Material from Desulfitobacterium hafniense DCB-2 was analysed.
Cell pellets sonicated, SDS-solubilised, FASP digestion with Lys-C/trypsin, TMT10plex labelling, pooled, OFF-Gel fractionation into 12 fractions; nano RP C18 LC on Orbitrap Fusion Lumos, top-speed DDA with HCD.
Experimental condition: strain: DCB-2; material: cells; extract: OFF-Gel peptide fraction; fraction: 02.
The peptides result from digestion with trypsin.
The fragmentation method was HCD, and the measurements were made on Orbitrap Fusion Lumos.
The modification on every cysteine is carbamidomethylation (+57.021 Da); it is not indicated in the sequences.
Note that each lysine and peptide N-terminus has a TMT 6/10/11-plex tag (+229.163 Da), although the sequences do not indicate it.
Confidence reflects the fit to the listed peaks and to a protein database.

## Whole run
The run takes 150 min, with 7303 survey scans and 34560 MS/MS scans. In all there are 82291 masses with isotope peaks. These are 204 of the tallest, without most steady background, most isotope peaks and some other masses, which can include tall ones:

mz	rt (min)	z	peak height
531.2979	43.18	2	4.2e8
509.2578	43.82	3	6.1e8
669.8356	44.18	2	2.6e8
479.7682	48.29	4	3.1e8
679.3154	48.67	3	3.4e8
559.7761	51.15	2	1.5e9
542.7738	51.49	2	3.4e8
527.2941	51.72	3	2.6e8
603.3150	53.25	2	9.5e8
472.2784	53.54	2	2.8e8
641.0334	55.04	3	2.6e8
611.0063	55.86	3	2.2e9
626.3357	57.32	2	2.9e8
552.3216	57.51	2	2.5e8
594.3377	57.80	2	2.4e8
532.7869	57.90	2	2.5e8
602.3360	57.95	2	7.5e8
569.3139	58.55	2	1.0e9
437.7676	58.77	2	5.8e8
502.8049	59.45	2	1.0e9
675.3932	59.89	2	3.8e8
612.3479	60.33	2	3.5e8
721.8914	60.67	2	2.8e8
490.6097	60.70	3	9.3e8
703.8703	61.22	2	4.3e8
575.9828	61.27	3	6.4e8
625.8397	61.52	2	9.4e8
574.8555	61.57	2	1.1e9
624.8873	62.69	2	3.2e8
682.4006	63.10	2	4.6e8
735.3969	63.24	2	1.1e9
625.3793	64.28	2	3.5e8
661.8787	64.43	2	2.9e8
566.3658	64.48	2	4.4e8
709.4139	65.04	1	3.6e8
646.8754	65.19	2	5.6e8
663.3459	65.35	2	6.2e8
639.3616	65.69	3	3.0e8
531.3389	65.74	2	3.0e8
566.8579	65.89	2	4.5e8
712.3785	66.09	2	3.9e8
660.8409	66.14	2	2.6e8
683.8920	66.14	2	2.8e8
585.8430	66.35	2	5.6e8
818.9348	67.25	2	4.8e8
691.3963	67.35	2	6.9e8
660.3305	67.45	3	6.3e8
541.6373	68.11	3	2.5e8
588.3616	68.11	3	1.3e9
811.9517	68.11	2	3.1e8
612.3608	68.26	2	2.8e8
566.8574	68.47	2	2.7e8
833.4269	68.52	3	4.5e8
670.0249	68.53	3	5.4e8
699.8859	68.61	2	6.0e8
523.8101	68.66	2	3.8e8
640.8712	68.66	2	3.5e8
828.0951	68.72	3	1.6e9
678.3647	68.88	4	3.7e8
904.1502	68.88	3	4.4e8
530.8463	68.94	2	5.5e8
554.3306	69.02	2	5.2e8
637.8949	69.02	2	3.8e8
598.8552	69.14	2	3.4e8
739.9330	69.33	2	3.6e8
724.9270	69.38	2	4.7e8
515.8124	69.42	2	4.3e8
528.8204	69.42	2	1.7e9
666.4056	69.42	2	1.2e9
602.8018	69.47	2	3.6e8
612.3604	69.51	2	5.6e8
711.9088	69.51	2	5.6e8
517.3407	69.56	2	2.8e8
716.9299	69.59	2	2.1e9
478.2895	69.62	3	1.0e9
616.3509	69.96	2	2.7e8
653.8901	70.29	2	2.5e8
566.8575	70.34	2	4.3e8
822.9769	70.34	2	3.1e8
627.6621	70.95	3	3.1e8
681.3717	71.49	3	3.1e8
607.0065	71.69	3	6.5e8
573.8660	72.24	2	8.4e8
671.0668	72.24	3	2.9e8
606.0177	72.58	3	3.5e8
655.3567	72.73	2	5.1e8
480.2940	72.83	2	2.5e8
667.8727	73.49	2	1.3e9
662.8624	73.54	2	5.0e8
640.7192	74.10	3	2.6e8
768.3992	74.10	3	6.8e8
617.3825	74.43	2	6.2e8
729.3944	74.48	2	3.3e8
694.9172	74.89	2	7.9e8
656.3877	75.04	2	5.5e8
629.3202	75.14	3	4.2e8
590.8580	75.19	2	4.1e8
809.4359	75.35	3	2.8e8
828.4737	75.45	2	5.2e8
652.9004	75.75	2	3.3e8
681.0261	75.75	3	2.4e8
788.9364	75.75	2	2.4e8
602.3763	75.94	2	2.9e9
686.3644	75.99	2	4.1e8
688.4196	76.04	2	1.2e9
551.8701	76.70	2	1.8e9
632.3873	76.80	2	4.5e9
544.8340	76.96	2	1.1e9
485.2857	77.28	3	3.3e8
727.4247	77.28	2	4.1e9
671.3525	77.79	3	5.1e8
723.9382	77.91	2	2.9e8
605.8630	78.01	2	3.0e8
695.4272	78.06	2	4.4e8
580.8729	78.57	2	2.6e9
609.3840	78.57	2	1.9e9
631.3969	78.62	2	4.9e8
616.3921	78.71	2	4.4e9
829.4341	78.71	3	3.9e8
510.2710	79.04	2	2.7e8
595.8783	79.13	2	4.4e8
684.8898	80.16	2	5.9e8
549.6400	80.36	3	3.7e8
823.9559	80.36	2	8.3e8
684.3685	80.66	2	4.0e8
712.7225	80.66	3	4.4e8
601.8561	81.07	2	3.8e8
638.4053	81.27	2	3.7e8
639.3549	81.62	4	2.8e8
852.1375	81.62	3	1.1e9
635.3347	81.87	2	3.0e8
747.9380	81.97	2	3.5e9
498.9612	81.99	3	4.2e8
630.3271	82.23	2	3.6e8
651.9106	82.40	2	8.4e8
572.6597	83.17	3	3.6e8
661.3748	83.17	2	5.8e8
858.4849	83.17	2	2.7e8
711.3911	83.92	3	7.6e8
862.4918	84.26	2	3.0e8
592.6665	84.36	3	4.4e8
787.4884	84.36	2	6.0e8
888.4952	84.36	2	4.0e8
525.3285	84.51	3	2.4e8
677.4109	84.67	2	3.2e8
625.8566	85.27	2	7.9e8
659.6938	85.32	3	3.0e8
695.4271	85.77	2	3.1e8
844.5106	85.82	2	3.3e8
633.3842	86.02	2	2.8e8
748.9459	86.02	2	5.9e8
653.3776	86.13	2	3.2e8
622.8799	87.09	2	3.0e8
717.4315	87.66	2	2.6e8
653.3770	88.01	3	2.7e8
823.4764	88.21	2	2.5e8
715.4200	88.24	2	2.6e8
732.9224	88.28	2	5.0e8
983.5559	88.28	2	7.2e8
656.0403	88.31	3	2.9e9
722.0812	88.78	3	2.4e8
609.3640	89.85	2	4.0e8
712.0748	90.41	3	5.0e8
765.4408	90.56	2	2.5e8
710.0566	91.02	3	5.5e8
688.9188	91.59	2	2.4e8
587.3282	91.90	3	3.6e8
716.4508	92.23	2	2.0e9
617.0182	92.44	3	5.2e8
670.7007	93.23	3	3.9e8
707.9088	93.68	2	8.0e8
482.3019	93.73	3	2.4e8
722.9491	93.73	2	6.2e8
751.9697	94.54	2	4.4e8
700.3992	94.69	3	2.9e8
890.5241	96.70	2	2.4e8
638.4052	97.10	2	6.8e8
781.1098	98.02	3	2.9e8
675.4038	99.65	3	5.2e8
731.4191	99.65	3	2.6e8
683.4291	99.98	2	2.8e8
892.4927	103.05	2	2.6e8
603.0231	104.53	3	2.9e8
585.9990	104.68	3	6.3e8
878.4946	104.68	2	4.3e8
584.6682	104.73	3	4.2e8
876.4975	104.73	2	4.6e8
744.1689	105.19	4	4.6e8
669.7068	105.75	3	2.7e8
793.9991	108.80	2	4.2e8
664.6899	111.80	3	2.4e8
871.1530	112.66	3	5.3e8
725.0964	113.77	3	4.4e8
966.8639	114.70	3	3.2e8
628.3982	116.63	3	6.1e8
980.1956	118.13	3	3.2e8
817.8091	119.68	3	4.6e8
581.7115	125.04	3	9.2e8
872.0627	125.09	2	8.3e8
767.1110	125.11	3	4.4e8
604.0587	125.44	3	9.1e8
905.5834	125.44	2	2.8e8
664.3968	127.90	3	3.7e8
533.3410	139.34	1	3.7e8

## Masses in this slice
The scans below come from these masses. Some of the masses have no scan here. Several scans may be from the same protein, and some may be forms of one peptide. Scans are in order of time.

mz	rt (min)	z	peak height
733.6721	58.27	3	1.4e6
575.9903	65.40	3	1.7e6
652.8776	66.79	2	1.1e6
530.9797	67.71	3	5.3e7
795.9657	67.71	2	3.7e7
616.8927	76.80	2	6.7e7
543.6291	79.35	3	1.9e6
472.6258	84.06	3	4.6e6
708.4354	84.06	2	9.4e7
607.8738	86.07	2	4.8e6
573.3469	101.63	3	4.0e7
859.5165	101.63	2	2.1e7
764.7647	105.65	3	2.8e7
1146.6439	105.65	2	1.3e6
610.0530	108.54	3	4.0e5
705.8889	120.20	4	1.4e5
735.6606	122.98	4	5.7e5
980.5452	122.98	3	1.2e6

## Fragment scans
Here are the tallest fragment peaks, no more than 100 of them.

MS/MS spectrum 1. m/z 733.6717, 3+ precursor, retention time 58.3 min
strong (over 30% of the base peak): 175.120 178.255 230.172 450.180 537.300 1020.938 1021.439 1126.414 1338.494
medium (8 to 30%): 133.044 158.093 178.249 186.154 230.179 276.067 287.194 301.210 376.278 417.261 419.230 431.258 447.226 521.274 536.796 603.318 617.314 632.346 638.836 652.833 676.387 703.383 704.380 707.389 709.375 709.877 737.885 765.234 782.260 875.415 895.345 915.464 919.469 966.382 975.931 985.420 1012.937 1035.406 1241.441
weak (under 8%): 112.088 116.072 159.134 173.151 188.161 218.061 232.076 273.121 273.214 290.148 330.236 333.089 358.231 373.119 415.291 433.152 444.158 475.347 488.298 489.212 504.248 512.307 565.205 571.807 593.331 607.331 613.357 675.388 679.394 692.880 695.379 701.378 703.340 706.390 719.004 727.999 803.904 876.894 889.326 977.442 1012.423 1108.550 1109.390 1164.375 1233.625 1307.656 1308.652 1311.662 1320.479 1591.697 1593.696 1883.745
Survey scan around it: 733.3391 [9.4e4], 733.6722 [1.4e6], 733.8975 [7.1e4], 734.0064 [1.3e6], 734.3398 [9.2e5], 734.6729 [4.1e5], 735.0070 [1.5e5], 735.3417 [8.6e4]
Possible sequences:
  GCGKPDCALGCDCDR - 99%
Source protein: Alanine--tRNA ligase (alaS, Q24UT2)
Explained peaks: [(175.120, "y1"), (290.148, "y2"), (450.180, "y3"), (565.205, "y4"), (782.260, "y6"), (895.345, "y7"), (966.382, "y8"), (1126.414, "y9"), (1241.441, "y10"), (1338.494, "y11"), (876.894, "y13^2"), (287.194, "b1"), (447.226, "b2"), (504.248, "b3"), (431.258, "b4^2"), (537.300, "b6^2"), (1233.625, "b7"), (617.314, "b7^2"), (652.833, "b8^2"), (709.375, "b9^2"), (737.885, "b10^2"), (875.415, "b12^2"), (1012.937, "b14^2"), (158.093, "y1-NH3"), (273.121, "y2-NH3"), (433.152, "y3-NH3"), (765.234, "y6-NH3"), (1109.390, "y9-NH3"), (1320.479, "y11-H2O"), (419.230, "a2"), (727.999, "p-NH3^3"), (218.061, "CG internal"), (232.076, "CA internal"), (276.067, "DC internal"), (333.089, "GCD internal"), (373.119, "PDC internal"), (415.291, "GK internal"), (444.158, "PDCA internal"), (112.088, "Imm-R-NH3"), (133.044, "Imm-C(cam)"), (230.172, "intact tag"), (709.877, "b9^2 M+1")]

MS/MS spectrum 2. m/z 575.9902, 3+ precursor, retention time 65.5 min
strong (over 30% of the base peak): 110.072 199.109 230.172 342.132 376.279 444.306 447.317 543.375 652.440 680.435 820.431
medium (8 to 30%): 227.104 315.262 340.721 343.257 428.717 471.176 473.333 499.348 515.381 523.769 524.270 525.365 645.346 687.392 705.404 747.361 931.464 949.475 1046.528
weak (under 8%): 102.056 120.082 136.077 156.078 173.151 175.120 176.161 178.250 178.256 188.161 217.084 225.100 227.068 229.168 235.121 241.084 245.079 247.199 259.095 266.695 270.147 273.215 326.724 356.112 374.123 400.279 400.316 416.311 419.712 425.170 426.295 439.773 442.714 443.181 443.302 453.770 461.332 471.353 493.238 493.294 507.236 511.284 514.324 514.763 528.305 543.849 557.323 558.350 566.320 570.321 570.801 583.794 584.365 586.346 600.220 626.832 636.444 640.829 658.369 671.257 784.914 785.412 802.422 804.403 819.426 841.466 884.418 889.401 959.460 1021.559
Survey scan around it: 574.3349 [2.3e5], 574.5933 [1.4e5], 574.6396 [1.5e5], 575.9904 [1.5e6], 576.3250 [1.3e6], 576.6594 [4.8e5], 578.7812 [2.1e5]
Possible sequences:
  ITVHPEDEEAK - 99%
Source protein: Alanine--tRNA ligase (alaS, Q24UT2)
Explained peaks: [(376.279, "y1"), (447.317, "y2"), (705.404, "y4"), (820.431, "y5"), (949.475, "y6"), (1046.528, "y7"), (523.769, "y7^2"), (343.257, "b1"), (444.306, "b2"), (543.375, "b3"), (680.435, "b4"), (340.721, "b4^2"), (453.770, "b6^2"), (1021.559, "b7"), (511.284, "b7^2"), (558.350, "y3-H2O"), (687.392, "y4-H2O"), (802.422, "y5-H2O"), (931.464, "y6-H2O"), (514.763, "y7-H2O^2"), (426.295, "b2-H2O"), (525.365, "b3-H2O"), (315.262, "a1"), (416.311, "a2"), (515.381, "a3"), (652.440, "a4"), (570.321, "p-NH3^3"), (199.109, "PE-CO internal"), (217.084, "ED-CO internal"), (227.068, "ED-H2O internal"), (227.104, "PE internal"), (235.121, "HP internal"), (241.084, "EE-H2O internal"), (245.079, "ED internal"), (259.095, "EE internal"), (342.132, "PED internal"), (356.112, "EDE-H2O internal"), (374.123, "EDE internal"), (471.176, "PEDE internal"), (600.220, "PEDEE internal"), (671.257, "PEDEEA internal"), (102.056, "Imm-E"), (110.072, "Imm-H"), (230.172, "intact tag"), (524.270, "y7^2 M+1")]

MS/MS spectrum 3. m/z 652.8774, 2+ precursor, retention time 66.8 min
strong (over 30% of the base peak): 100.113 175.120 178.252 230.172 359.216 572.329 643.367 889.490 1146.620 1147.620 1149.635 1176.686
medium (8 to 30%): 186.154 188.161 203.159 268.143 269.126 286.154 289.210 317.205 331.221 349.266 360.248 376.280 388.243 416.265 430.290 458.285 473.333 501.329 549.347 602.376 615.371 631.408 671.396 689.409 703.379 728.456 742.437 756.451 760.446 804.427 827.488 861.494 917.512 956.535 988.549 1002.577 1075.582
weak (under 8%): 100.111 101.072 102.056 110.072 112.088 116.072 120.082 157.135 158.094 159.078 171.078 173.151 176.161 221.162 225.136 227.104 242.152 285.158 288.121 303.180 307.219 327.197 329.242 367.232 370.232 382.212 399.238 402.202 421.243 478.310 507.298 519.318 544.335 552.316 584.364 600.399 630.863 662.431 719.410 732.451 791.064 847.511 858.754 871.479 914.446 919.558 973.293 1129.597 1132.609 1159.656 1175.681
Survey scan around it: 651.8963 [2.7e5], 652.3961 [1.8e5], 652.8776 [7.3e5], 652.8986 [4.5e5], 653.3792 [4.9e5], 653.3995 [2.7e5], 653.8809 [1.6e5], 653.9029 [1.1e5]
Possible sequences:
  SALTSAELQR - 99%
Source protein: Alanine--tRNA ligase (alaS, Q24UT2)
Explained peaks: [(175.120, "y1"), (303.180, "y2"), (416.265, "y3"), (703.379, "y6"), (804.427, "y7"), (917.512, "y8"), (988.549, "y9"), (317.205, "b1"), (388.243, "b2"), (501.329, "b3"), (602.376, "b4"), (689.409, "b5"), (760.446, "b6"), (889.490, "b7"), (1002.577, "b8"), (158.094, "y1-NH3"), (286.154, "y2-NH3"), (399.238, "y3-NH3"), (370.232, "b2-H2O"), (584.364, "b4-H2O"), (671.396, "b5-H2O"), (742.437, "b6-H2O"), (871.479, "b7-H2O"), (289.210, "a1"), (360.248, "a2"), (473.333, "a3"), (732.451, "a6"), (861.494, "a7"), (288.121, "SAE internal"), (101.072, "Imm-Q"), (102.056, "Imm-E"), (112.088, "Imm-R-NH3"), (230.172, "intact tag")]

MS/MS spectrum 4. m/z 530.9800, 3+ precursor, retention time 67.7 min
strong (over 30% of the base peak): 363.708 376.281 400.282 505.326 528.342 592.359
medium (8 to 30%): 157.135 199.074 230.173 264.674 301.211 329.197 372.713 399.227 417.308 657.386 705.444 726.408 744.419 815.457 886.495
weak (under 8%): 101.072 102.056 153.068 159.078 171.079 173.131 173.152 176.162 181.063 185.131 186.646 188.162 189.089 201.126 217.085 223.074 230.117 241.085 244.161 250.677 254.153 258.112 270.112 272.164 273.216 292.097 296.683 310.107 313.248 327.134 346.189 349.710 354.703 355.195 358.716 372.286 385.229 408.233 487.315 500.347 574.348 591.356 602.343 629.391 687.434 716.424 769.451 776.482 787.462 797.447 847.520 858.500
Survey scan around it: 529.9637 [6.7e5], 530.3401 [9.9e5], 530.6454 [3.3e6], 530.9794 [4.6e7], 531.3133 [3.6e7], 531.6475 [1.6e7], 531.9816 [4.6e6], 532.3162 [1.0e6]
Possible sequences:
  AVQESAAISEK - 99%
Source protein: Alanine--tRNA ligase (alaS, Q24UT2)
Explained peaks: [(376.281, "y1"), (505.326, "y2"), (592.359, "y3"), (296.683, "y3^2"), (705.444, "y4"), (776.482, "y5"), (847.520, "y6"), (301.211, "b1"), (400.282, "b2"), (528.342, "b3"), (657.386, "b4"), (744.419, "b5"), (815.457, "b6"), (886.495, "b7"), (487.315, "y2-H2O"), (244.161, "y2-H2O^2"), (574.348, "y3-H2O"), (687.434, "y4-H2O"), (726.408, "b5-H2O"), (797.447, "b6-H2O"), (273.216, "a1"), (372.286, "a2"), (500.347, "a3"), (629.391, "a4"), (716.424, "a5"), (787.462, "a6"), (858.500, "a7"), (157.135, "AI-CO internal"), (159.078, "SA internal"), (173.131, "IS-CO internal"), (185.131, "AI internal"), (189.089, "ES-CO internal"), (199.074, "ES-H2O internal"), (201.126, "IS internal"), (217.085, "ES internal"), (230.117, "SAA internal"), (254.153, "AIS-H2O internal"), (258.112, "QE internal"), (272.164, "AIS internal"), (101.072, "Imm-Q"), (102.056, "Imm-E"), (230.173, "intact tag")]

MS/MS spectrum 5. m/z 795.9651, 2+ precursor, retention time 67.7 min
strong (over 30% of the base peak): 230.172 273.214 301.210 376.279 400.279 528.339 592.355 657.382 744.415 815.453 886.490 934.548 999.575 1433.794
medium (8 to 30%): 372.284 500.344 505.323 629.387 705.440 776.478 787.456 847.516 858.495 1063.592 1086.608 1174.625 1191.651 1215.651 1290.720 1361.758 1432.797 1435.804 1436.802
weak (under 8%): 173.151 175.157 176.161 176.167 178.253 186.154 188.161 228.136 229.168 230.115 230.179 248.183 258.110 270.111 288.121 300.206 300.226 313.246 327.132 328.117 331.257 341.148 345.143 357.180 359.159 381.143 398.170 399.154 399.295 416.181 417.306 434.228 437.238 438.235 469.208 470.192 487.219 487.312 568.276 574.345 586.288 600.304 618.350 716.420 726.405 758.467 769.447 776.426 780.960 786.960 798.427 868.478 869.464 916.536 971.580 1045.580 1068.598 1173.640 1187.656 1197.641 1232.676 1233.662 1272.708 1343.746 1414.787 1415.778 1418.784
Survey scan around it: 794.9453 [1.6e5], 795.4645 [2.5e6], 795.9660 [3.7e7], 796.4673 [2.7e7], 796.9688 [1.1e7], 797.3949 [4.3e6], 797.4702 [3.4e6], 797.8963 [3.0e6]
Same neutral mass as scan 4, at another charge and at about the same time. Shared peaks include that scan's b6, b7, y1, y2, y3, y4, y5 and y6.
Possible sequences:
  AVQESAAISEK - 99%
Source protein: Alanine--tRNA ligase (alaS, Q24UT2)
Explained peaks: [(376.279, "y1"), (505.323, "y2"), (592.355, "y3"), (705.440, "y4"), (776.478, "y5"), (847.516, "y6"), (934.548, "y7"), (1063.592, "y8"), (1191.651, "y9"), (1290.720, "y10"), (301.210, "b1"), (400.279, "b2"), (528.339, "b3"), (657.382, "b4"), (744.415, "b5"), (815.453, "b6"), (886.490, "b7"), (999.575, "b8"), (1086.608, "b9"), (1215.651, "b10"), (487.312, "y2-H2O"), (574.345, "y3-H2O"), (758.467, "y5-H2O"), (916.536, "y7-H2O"), (1045.580, "y8-H2O"), (1173.640, "y9-H2O"), (1174.625, "y9-NH3"), (1272.708, "y10-H2O"), (726.405, "b5-H2O"), (798.427, "b6-NH3"), (868.478, "b7-H2O"), (869.464, "b7-NH3"), (1068.598, "b9-H2O"), (1197.641, "b10-H2O"), (273.214, "a1"), (372.284, "a2"), (500.344, "a3"), (629.387, "a4"), (716.420, "a5"), (858.495, "a7"), (971.580, "a8"), (1187.656, "a10"), (786.960, "p-H2O^2"), (787.456, "p-NH3^2"), (228.136, "VQ internal"), (230.115, "SAA internal"), (258.110, "QE internal"), (270.111, "ESA-H2O internal"), (288.121, "ESA internal"), (327.132, "QES-H2O internal"), (345.143, "QES internal"), (357.180, "VQE internal"), (359.159, "ESAA internal"), (416.181, "QESA internal"), (230.172, "intact tag")]

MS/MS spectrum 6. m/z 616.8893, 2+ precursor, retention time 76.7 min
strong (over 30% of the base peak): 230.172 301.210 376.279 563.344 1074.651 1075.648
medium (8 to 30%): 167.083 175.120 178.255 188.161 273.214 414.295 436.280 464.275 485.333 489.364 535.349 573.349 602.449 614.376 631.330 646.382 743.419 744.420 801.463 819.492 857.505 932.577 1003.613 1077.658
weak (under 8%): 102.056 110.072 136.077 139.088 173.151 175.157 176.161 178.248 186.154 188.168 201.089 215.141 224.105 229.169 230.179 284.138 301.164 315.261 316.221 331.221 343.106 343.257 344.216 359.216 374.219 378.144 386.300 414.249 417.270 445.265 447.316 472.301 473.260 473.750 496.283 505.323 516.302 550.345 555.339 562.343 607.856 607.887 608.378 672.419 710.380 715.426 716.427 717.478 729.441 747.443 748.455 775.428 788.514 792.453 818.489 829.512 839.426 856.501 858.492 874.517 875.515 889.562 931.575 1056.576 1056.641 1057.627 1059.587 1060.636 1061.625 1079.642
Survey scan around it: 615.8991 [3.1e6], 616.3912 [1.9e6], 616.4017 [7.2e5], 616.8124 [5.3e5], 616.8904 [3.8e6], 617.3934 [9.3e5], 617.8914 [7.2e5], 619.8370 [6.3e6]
Possible sequences:
  NTADLLK - 99%
Source protein: Alanine--tRNA ligase (alaS, Q24UT2)
Explained peaks: [(376.279, "y1"), (489.364, "y2"), (602.449, "y3"), (717.478, "y4"), (788.514, "y5"), (889.562, "y6"), (344.216, "b1"), (445.265, "b2"), (516.302, "b3"), (631.330, "b4"), (744.420, "b5"), (857.505, "b6"), (436.280, "y6-H2O^2"), (316.221, "a1"), (417.270, "a2"), (607.887, "p-H2O^2"), (608.378, "p-NH3^2"), (230.172, "intact tag")]

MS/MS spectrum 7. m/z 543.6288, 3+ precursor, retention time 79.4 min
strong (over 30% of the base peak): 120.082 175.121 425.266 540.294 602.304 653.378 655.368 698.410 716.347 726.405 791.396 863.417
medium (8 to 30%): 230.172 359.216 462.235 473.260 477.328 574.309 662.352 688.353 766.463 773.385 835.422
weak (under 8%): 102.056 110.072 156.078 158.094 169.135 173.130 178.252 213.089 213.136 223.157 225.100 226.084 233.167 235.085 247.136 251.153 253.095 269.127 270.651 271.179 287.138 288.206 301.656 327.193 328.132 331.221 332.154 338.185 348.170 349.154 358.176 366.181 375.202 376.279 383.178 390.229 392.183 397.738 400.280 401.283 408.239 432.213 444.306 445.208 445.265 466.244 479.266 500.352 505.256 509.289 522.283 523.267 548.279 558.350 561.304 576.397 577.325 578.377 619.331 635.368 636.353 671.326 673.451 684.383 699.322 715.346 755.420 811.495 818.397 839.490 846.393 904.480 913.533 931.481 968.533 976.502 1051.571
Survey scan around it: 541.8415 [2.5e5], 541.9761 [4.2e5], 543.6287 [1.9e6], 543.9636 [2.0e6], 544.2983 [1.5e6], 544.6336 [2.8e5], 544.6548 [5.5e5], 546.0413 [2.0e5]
Possible sequences:
  ENENFILN[Deamidated]HLR - 99%
Source protein: Alanine--tRNA ligase (alaS, Q24UT2)
Explained peaks: [(175.121, "y1"), (288.206, "y2"), (425.266, "y3"), (213.136, "y3^2"), (540.294, "y4"), (270.651, "y4^2"), (653.378, "y5"), (327.193, "y5^2"), (766.463, "y6"), (913.533, "y7"), (359.216, "b1"), (473.260, "b2"), (602.304, "b3"), (716.347, "b4"), (863.417, "b5"), (976.502, "b6"), (158.094, "y1-NH3"), (271.179, "y2-NH3"), (408.239, "y3-NH3"), (522.283, "y4-H2O"), (523.267, "y4-NH3"), (636.353, "y5-NH3"), (699.322, "b4-NH3"), (846.393, "b5-NH3"), (331.221, "a1"), (445.265, "a2"), (574.309, "a3"), (688.353, "a4"), (835.422, "a5"), (223.157, "HL-CO internal"), (225.100, "N[Deamidated]H-CO internal"), (251.153, "HL internal"), (253.095, "N[Deamidated]H internal"), (366.181, "LN[Deamidated]H internal"), (479.266, "ILN[Deamidated]H internal"), (102.056, "Imm-E"), (110.072, "Imm-H"), (120.082, "Imm-F"), (230.172, "intact tag")]

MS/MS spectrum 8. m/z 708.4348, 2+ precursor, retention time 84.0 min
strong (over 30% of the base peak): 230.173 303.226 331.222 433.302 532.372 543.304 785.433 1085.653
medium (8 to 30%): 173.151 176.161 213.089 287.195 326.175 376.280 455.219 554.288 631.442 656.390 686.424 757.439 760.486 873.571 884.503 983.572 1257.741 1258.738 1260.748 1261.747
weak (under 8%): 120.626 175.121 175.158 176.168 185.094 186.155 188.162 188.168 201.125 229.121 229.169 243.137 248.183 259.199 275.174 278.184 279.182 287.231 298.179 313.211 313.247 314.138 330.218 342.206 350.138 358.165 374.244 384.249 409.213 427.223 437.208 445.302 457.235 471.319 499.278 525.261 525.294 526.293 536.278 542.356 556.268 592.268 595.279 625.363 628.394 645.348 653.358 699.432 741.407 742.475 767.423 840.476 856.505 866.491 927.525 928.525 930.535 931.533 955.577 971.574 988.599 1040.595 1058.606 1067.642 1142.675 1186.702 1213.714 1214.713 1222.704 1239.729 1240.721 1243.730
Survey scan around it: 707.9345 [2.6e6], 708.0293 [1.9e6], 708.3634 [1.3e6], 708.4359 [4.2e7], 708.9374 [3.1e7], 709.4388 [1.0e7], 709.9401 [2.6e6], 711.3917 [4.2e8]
Possible sequences:
  TPDLEVVGK - 99%
Source protein: Alanine--tRNA ligase (alaS, Q24UT2)
Explained peaks: [(376.280, "y1"), (433.302, "y2"), (532.372, "y3"), (631.442, "y4"), (760.486, "y5"), (873.571, "y6"), (988.599, "y7"), (1085.653, "y8"), (331.222, "b1"), (543.304, "b3"), (656.390, "b4"), (785.433, "b5"), (884.503, "b6"), (983.572, "b7"), (1040.595, "b8"), (742.475, "y5-H2O"), (971.574, "y7-NH3"), (1067.642, "y8-H2O"), (525.294, "b3-H2O"), (767.423, "b5-H2O"), (866.491, "b6-H2O"), (303.226, "a1"), (628.394, "a4"), (757.439, "a5"), (856.505, "a6"), (955.577, "a7"), (699.432, "p-H2O^2"), (185.094, "PD-CO internal"), (201.125, "DL-CO internal"), (213.089, "PD internal"), (229.121, "DL internal"), (243.137, "LE internal"), (326.175, "PDL internal"), (342.206, "LEV internal"), (358.165, "DLE internal"), (455.219, "PDLE internal"), (457.235, "DLEV internal"), (554.288, "PDLEV internal"), (653.358, "PDLEVV internal"), (230.173, "intact tag")]

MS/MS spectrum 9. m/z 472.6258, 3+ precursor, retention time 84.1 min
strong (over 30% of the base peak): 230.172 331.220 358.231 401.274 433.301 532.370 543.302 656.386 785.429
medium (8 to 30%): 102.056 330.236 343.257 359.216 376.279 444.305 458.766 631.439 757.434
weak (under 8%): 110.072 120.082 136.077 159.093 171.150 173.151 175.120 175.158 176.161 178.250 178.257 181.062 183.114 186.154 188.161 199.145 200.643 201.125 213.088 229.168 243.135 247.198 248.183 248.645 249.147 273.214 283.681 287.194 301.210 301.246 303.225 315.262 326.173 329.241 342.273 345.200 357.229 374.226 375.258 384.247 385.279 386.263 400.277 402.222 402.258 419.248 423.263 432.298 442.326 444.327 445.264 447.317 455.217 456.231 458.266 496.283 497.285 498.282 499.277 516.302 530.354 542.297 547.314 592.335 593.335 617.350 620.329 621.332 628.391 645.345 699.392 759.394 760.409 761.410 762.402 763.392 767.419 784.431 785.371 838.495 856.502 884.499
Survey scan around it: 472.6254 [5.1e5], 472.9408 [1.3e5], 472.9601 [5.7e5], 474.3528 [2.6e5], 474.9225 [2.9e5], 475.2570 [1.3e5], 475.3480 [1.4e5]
The same neutral mass as scan 8, at another charge and at about the same time. Recurring here: scan 8's b3, b4, b5, b6, y1, y2, y3 and y4.
Possible sequences:
  TPDLEVVGK - 99%
Source protein: Alanine--tRNA ligase (alaS, Q24UT2)
Explained peaks: [(376.279, "y1"), (433.301, "y2"), (532.370, "y3"), (631.439, "y4"), (331.220, "b1"), (543.302, "b3"), (656.386, "b4"), (785.429, "b5"), (884.499, "b6"), (767.419, "b5-H2O"), (303.225, "a1"), (400.277, "a2"), (628.391, "a4"), (757.434, "a5"), (856.502, "a6"), (171.150, "VV-CO internal"), (199.145, "VV internal"), (213.088, "PD internal"), (243.135, "LE internal"), (326.173, "PDL internal"), (455.217, "PDLE internal"), (102.056, "Imm-E"), (230.172, "intact tag")]

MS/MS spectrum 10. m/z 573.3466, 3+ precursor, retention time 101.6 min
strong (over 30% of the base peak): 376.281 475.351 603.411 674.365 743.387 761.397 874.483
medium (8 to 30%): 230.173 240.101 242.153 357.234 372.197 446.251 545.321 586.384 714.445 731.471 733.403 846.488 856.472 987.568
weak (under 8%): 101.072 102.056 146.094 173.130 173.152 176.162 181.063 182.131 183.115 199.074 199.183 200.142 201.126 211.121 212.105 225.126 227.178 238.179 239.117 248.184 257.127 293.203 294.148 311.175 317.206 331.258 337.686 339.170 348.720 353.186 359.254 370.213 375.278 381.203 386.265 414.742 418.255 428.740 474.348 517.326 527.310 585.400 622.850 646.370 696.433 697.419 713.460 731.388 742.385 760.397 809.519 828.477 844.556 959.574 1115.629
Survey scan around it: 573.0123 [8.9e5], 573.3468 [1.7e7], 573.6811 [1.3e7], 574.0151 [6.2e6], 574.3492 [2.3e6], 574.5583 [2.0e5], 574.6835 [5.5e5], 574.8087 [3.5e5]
Possible sequences:
  SEVESLLQQVK - 99%
Source protein: Alanine--tRNA ligase (alaS, Q24UT2)
Explained peaks: [(376.281, "y1"), (475.351, "y2"), (238.179, "y2^2"), (603.411, "y3"), (731.471, "y4"), (844.556, "y5"), (317.206, "b1"), (446.251, "b2"), (545.321, "b3"), (674.365, "b4"), (761.397, "b5"), (874.483, "b6"), (987.568, "b7"), (1115.629, "b8"), (359.254, "y1-NH3"), (585.400, "y3-H2O"), (586.384, "y3-NH3"), (713.460, "y4-H2O"), (714.445, "y4-NH3"), (527.310, "b3-H2O"), (743.387, "b5-H2O"), (856.472, "b6-H2O"), (418.255, "a2"), (517.326, "a3"), (646.370, "a4"), (733.403, "a5"), (846.488, "a6"), (959.574, "a7"), (173.130, "SL-CO internal"), (183.115, "SL-H2O internal"), (199.183, "LL-CO internal"), (201.126, "SL internal"), (227.178, "LL internal"), (242.153, "LQ internal"), (257.127, "QQ internal"), (370.213, "LQQ internal"), (101.072, "Imm-Q"), (102.056, "Imm-E"), (230.173, "intact tag")]

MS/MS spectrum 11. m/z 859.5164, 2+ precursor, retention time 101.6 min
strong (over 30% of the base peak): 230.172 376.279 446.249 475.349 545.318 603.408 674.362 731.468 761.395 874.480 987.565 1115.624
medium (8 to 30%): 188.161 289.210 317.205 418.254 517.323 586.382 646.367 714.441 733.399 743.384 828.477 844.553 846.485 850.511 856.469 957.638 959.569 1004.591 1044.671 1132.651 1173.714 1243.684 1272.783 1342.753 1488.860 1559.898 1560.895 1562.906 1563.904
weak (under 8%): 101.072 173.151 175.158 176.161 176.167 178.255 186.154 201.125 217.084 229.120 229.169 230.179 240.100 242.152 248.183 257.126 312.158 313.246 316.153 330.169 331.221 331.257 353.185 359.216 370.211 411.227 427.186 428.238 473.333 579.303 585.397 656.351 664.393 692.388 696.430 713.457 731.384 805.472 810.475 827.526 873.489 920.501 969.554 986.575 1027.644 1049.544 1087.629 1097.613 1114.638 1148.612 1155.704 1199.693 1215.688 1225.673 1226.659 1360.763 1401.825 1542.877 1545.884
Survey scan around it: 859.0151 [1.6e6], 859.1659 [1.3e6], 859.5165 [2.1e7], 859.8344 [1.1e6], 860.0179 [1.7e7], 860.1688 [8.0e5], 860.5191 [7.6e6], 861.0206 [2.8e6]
Same neutral mass as scan 10, at another charge and at about the same time. The peaks in common include scan 10's b6, b7, b8, y1, y2, y3, y4 and y5.
Possible sequences:
  SEVESLLQQVK - 99%
Source protein: Alanine--tRNA ligase (alaS, Q24UT2)
Explained peaks: [(376.279, "y1"), (475.349, "y2"), (603.408, "y3"), (731.468, "y4"), (844.553, "y5"), (957.638, "y6"), (1044.671, "y7"), (1173.714, "y8"), (1272.783, "y9"), (1401.825, "y10"), (317.205, "b1"), (446.249, "b2"), (545.318, "b3"), (674.362, "b4"), (761.395, "b5"), (874.480, "b6"), (987.565, "b7"), (1115.624, "b8"), (1243.684, "b9"), (1342.753, "b10"), (585.397, "y3-H2O"), (586.382, "y3-NH3"), (713.457, "y4-H2O"), (714.441, "y4-NH3"), (827.526, "y5-NH3"), (1027.644, "y7-NH3"), (1155.704, "y8-H2O"), (428.238, "b2-H2O"), (656.351, "b4-H2O"), (743.384, "b5-H2O"), (856.469, "b6-H2O"), (969.554, "b7-H2O"), (1097.613, "b8-H2O"), (1225.673, "b9-H2O"), (1226.659, "b9-NH3"), (289.210, "a1"), (418.254, "a2"), (517.323, "a3"), (646.367, "a4"), (733.399, "a5"), (846.485, "a6"), (959.569, "a7"), (1087.629, "a8"), (1215.688, "a9"), (850.511, "p-H2O^2"), (201.125, "SL internal"), (217.084, "ES internal"), (229.120, "EV internal"), (242.152, "LQ internal"), (257.126, "QQ internal"), (312.158, "ESL-H2O internal"), (316.153, "VES internal"), (330.169, "ESL internal"), (370.211, "LQQ internal"), (101.072, "Imm-Q"), (230.172, "intact tag")]

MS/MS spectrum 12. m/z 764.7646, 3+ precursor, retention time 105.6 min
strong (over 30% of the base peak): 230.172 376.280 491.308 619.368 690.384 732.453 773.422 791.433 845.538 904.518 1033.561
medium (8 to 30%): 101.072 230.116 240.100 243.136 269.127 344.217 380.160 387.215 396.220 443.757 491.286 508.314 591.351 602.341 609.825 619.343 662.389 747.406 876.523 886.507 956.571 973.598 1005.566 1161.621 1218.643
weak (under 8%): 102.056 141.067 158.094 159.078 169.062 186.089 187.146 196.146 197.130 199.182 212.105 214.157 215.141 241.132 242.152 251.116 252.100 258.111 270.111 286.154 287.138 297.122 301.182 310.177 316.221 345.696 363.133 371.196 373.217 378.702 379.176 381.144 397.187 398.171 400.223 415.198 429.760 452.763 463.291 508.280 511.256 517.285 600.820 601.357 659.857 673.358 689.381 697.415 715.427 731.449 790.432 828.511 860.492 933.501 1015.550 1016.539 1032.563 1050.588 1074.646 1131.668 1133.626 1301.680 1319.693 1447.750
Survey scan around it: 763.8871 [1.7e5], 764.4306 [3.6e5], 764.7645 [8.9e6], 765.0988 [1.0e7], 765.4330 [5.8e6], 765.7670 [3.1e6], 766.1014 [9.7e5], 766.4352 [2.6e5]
Possible sequences:
  NFQATLEQGTQILQDK - 99%
Source protein: Alanine--tRNA ligase (alaS, Q24UT2)
Explained peaks: [(376.280, "y1"), (491.308, "y2"), (619.368, "y3"), (732.453, "y4"), (845.538, "y5"), (973.598, "y6"), (1074.646, "y7"), (1131.668, "y8"), (344.217, "b1"), (491.286, "b2"), (619.343, "b3"), (690.384, "b4"), (791.433, "b5"), (904.518, "b6"), (1033.561, "b7"), (1161.621, "b8"), (1218.643, "b9"), (1319.693, "b10"), (1447.750, "b11"), (601.357, "y3-H2O"), (602.341, "y3-NH3"), (301.182, "y3-H2O^2"), (715.427, "y4-NH3"), (828.511, "y5-NH3"), (956.571, "y6-NH3"), (673.358, "b4-NH3"), (773.422, "b5-H2O"), (886.507, "b6-H2O"), (1015.550, "b7-H2O"), (1016.539, "b7-NH3"), (1301.680, "b10-H2O"), (316.221, "a1"), (463.291, "a2"), (591.351, "a3"), (662.389, "a4"), (876.523, "a6"), (1005.566, "a7"), (1133.626, "a8"), (141.067, "GT-H2O internal"), (158.094, "QG-CO internal"), (159.078, "GT internal"), (186.089, "QG internal"), (187.146, "TL-CO internal"), (197.130, "TL-H2O internal"), (212.105, "TQ-H2O internal"), (214.157, "QI-CO internal"), (215.141, "TL internal"), (230.116, "TQ internal"), (240.100, "EQ-H2O internal"), (242.152, "QI internal"), (243.136, "LE internal"), (258.111, "EQ internal"), (269.127, "QGT-H2O internal"), (287.138, "QGT internal"), (371.196, "LEQ internal"), (400.223, "GTQI internal"), (415.198, "QGTQ internal"), (101.072, "Imm-Q"), (102.056, "Imm-E"), (230.172, "intact tag")]

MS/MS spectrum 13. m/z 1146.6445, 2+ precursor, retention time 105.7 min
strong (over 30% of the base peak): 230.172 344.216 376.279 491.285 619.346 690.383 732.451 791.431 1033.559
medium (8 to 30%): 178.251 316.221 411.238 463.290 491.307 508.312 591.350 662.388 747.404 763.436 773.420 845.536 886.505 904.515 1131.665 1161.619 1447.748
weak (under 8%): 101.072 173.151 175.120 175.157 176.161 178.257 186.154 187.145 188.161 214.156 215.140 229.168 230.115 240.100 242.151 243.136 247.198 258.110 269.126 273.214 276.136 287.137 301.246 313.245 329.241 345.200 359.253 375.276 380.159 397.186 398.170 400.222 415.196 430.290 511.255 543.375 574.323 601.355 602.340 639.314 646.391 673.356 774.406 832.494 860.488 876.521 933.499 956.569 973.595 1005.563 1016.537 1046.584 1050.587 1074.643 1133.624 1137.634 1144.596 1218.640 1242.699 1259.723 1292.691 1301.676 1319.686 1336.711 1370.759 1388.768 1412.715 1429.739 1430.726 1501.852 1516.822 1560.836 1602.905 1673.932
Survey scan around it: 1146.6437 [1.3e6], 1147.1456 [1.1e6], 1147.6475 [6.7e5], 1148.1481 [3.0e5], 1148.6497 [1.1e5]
The same neutral mass as scan 12, at another charge and at about the same time. Recurring here: that scan's b11, y1, y2, y4, y5, y6, y7 and y8.
Possible sequences:
  NFQATLEQGTQILQDK - 99%
Source protein: Alanine--tRNA ligase (alaS, Q24UT2)
Explained peaks: [(376.279, "y1"), (491.307, "y2"), (732.451, "y4"), (845.536, "y5"), (973.595, "y6"), (1074.643, "y7"), (1131.665, "y8"), (1259.723, "y9"), (1388.768, "y10"), (1501.852, "y11"), (1602.905, "y12"), (344.216, "b1"), (491.285, "b2"), (619.346, "b3"), (690.383, "b4"), (791.431, "b5"), (904.515, "b6"), (1033.559, "b7"), (1161.619, "b8"), (1218.640, "b9"), (1319.686, "b10"), (1447.748, "b11"), (1560.836, "b12"), (1673.932, "b13"), (359.253, "y1-NH3"), (601.355, "y3-H2O"), (602.340, "y3-NH3"), (956.569, "y6-NH3"), (1242.699, "y9-NH3"), (1370.759, "y10-H2O"), (673.356, "b4-NH3"), (773.420, "b5-H2O"), (774.406, "b5-NH3"), (886.505, "b6-H2O"), (1016.537, "b7-NH3"), (1144.596, "b8-NH3"), (1301.676, "b10-H2O"), (1429.739, "b11-H2O"), (1430.726, "b11-NH3"), (316.221, "a1"), (463.290, "a2"), (591.350, "a3"), (662.388, "a4"), (763.436, "a5"), (876.521, "a6"), (1005.563, "a7"), (1133.624, "a8"), (1137.634, "p-H2O^2"), (187.145, "TL-CO internal"), (214.156, "QI-CO internal"), (215.140, "TL internal"), (230.115, "TQ internal"), (240.100, "EQ-H2O internal"), (242.151, "QI internal"), (243.136, "LE internal"), (258.110, "EQ internal"), (269.126, "QGT-H2O internal"), (276.136, "FQ internal"), (287.137, "QGT internal"), (400.222, "GTQI internal"), (415.196, "QGTQ internal"), (101.072, "Imm-Q"), (230.172, "intact tag")]

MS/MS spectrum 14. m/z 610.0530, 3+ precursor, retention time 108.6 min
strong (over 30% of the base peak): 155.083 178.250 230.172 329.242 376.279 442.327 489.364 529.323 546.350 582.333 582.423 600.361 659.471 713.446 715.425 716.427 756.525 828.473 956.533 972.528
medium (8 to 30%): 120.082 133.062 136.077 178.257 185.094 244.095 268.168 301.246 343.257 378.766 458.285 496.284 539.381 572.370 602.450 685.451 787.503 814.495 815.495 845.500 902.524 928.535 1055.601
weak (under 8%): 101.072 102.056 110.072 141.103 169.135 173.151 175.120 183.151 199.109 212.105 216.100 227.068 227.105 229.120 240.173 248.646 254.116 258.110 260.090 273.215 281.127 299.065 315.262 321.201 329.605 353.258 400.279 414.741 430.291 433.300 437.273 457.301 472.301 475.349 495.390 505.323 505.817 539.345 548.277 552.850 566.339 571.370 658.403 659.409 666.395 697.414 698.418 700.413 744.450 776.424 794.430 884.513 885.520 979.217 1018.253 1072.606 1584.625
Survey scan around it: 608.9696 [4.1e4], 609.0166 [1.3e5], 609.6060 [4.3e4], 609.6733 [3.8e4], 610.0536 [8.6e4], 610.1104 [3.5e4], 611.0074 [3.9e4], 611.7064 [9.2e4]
Possible sequences:
  LGEALDQVPAIIK with an M+3 precursor - 99%
Source protein: Alanine--tRNA ligase (alaS, Q24UT2)
Explained peaks: [(376.279, "y1"), (489.364, "y2"), (602.450, "y3"), (343.257, "b1"), (400.279, "b2"), (529.323, "b3"), (600.361, "b4"), (713.446, "b5"), (828.473, "b6"), (956.533, "b7"), (1055.601, "b8"), (315.262, "a1"), (685.451, "a5"), (928.535, "a7"), (258.110, "GEA internal"), (268.168, "VPA internal"), (101.072, "Imm-Q"), (102.056, "Imm-E"), (230.172, "intact tag")]

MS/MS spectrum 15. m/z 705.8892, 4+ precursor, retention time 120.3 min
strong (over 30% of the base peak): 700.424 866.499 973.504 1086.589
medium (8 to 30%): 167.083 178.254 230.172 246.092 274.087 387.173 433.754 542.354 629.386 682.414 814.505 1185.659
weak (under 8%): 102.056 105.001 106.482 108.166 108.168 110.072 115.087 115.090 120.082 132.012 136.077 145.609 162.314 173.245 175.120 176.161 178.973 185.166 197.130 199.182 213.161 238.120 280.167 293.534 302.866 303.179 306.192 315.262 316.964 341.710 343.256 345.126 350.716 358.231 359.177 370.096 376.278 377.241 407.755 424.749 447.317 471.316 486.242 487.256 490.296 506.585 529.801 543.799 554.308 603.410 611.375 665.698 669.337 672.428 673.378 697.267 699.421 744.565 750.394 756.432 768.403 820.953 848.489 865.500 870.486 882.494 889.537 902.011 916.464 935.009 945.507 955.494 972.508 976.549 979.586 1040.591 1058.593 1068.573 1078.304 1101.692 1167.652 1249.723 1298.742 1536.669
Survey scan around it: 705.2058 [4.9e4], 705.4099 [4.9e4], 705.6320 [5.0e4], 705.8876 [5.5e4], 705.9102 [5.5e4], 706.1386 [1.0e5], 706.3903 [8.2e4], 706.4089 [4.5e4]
Possible sequences:
  FLLTQGVLHTGDEVEALVDEHLR - 90%
Source protein: Alanine--tRNA ligase (alaS, Q24UT2)
Explained peaks: [(175.120, "y1"), (554.308, "y4"), (669.337, "y5"), (768.403, "y6"), (377.241, "b1"), (603.410, "b3"), (889.537, "b6"), (1101.692, "b8"), (756.432, "b12^2"), (820.953, "b13^2"), (870.486, "b14^2"), (935.009, "b15^2"), (750.394, "y6-H2O"), (814.505, "b5-H2O"), (102.056, "Imm-E"), (110.072, "Imm-H"), (120.082, "Imm-F"), (230.172, "intact tag")]

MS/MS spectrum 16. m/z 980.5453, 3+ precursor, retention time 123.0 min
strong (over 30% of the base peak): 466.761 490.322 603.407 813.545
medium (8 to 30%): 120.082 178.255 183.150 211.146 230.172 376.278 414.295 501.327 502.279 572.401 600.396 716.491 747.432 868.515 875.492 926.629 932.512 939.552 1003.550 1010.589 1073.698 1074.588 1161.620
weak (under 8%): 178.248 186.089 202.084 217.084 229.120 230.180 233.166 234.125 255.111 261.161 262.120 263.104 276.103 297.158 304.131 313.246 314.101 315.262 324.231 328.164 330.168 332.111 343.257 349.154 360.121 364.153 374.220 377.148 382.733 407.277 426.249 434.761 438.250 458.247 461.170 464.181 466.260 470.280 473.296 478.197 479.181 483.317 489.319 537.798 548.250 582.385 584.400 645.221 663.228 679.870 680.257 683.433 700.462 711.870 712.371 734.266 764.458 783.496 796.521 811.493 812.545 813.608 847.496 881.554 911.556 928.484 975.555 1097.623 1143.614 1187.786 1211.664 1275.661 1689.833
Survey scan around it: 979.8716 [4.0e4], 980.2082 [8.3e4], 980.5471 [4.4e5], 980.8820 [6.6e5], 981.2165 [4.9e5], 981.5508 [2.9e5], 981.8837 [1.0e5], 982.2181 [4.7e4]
Possible sequences:
  IASVM[Oxidation]QGAASNFDTDLFLPIINK - 99%
Source protein: Alanine--tRNA ligase (alaS, Q24UT2)
Explained peaks: [(376.278, "y1"), (490.322, "y2"), (603.407, "y3"), (716.491, "y4"), (813.545, "y5"), (407.277, "y5^2"), (926.629, "y6"), (1073.698, "y7"), (343.257, "b1"), (414.295, "b2"), (501.327, "b3"), (600.396, "b4"), (747.432, "b5"), (875.492, "b6"), (932.512, "b7"), (1003.550, "b8"), (1074.588, "b9"), (1161.620, "b10"), (1275.661, "b11"), (473.296, "y2-NH3"), (796.521, "y5-NH3"), (483.317, "b3-H2O"), (582.385, "b4-H2O"), (683.433, "b5-CH4SO"), (811.493, "b6-CH4SO"), (868.515, "b7-CH4SO"), (939.552, "b8-CH4SO"), (1010.589, "b9-CH4SO"), (1097.623, "b10-CH4SO"), (1143.614, "b10-H2O"), (1211.664, "b11-CH4SO"), (1689.833, "b15-CH4SO"), (315.262, "a1"), (572.401, "a4"), (847.496, "a6"), (975.555, "a8"), (183.150, "LP-CO internal"), (186.089, "QG internal"), (202.084, "SN internal"), (211.146, "LP internal"), (217.084, "DT internal"), (229.120, "DL internal"), (233.166, "LF-CO internal"), (234.125, "NF-CO internal"), (261.161, "LF internal"), (262.120, "NF internal"), (263.104, "FD internal"), (276.103, "M[Oxidation]Q internal"), (314.101, "DTD-H2O internal"), (324.231, "LPI internal"), (328.164, "QGAA internal"), (330.168, "TDL internal"), (332.111, "DTD internal"), (349.154, "SNF internal"), (364.153, "FDT internal"), (377.148, "NFD internal"), (464.181, "SNFD internal"), (478.197, "NFDT internal"), (479.181, "FDTD internal"), (120.082, "Imm-F"), (230.172, "intact tag")]

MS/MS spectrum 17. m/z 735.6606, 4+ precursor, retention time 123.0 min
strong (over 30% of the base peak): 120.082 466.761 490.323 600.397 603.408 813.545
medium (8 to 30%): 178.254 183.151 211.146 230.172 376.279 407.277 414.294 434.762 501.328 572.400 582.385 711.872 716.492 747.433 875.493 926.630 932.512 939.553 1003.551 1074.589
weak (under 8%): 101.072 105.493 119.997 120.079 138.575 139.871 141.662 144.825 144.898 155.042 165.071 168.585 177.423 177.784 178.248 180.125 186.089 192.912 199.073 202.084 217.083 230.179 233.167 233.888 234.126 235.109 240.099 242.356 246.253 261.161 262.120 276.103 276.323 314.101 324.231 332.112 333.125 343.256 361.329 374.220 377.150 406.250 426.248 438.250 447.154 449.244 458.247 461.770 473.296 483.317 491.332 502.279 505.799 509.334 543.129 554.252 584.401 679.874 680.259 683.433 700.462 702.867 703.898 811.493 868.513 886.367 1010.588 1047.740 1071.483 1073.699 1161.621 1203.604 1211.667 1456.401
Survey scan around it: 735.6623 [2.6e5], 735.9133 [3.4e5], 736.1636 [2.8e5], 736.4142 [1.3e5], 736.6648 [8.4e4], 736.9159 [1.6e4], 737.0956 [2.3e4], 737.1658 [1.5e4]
Same neutral mass as scan 16, in a different charge state and at about the same time. Shared peaks include that scan's y1, y2, y3, y4, y5, y5^2, y6 and y7.
Possible sequences:
  IASVM[Oxidation]QGAASNFDTDLFLPIINK - 99%
Source protein: Alanine--tRNA ligase (alaS, Q24UT2)
Explained peaks: [(376.279, "y1"), (490.323, "y2"), (603.408, "y3"), (716.492, "y4"), (813.545, "y5"), (407.277, "y5^2"), (926.630, "y6"), (1073.699, "y7"), (343.256, "b1"), (414.294, "b2"), (501.328, "b3"), (600.397, "b4"), (747.433, "b5"), (875.493, "b6"), (932.512, "b7"), (1003.551, "b8"), (1074.589, "b9"), (1161.621, "b10"), (473.296, "y2-NH3"), (483.317, "b3-H2O"), (582.385, "b4-H2O"), (683.433, "b5-CH4SO"), (811.493, "b6-CH4SO"), (868.513, "b7-CH4SO"), (939.553, "b8-CH4SO"), (1010.588, "b9-CH4SO"), (1211.667, "b11-CH4SO"), (572.400, "a4"), (183.151, "LP-CO internal"), (186.089, "QG internal"), (199.073, "DT-H2O internal"), (202.084, "SN internal"), (211.146, "LP internal"), (217.083, "DT internal"), (233.167, "LF-CO internal"), (234.126, "NF-CO internal"), (261.161, "LF internal"), (262.120, "NF internal"), (276.103, "M[Oxidation]Q internal"), (314.101, "DTD-H2O internal"), (324.231, "LPI internal"), (332.112, "DTD internal"), (333.125, "M[Oxidation]QG internal"), (377.150, "NFD internal"), (101.072, "Imm-Q"), (120.082, "Imm-F"), (230.172, "intact tag")]

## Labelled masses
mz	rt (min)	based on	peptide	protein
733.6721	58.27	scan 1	GCGKPDCALGCDCDR	alaS
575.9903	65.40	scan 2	ITVHPEDEEAK	alaS
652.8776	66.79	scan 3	SALTSAELQR	alaS
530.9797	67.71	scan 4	AVQESAAISEK	alaS
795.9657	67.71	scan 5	AVQESAAISEK	alaS
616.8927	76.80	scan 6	NTADLLK	alaS
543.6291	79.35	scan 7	ENENFILN[Deamidated]HLR	alaS
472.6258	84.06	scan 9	TPDLEVVGK	alaS
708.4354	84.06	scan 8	TPDLEVVGK	alaS
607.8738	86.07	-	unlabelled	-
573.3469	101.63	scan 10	SEVESLLQQVK	alaS
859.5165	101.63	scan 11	SEVESLLQQVK	alaS
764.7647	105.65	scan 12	NFQATLEQGTQILQDK	alaS
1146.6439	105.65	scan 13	NFQATLEQGTQILQDK	alaS
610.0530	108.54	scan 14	LGEALDQVPAIIK with an M+3 precursor	alaS
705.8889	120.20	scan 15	FLLTQGVLHTGDEVEALVDEHLR	alaS
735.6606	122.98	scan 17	IASVM[Oxidation]QGAASNFDTDLFLPIINK	alaS
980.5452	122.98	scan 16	IASVM[Oxidation]QGAASNFDTDLFLPIINK	alaS

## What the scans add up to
- Scans 1, 2, 3, 4, 5, 6, 7, 8, 9, 10, 11, 12, 13, 14, 15, 16 and 17: 12 peptides of Alanine--tRNA ligase (alaS, Q24UT2). These scans cover residues 70-78, 123-133, 178-192, 229-251, 340-350, 355-370, 437-447, 534-556, 601-610, 755-765, 787-793 and 859-871 of its 875 residues.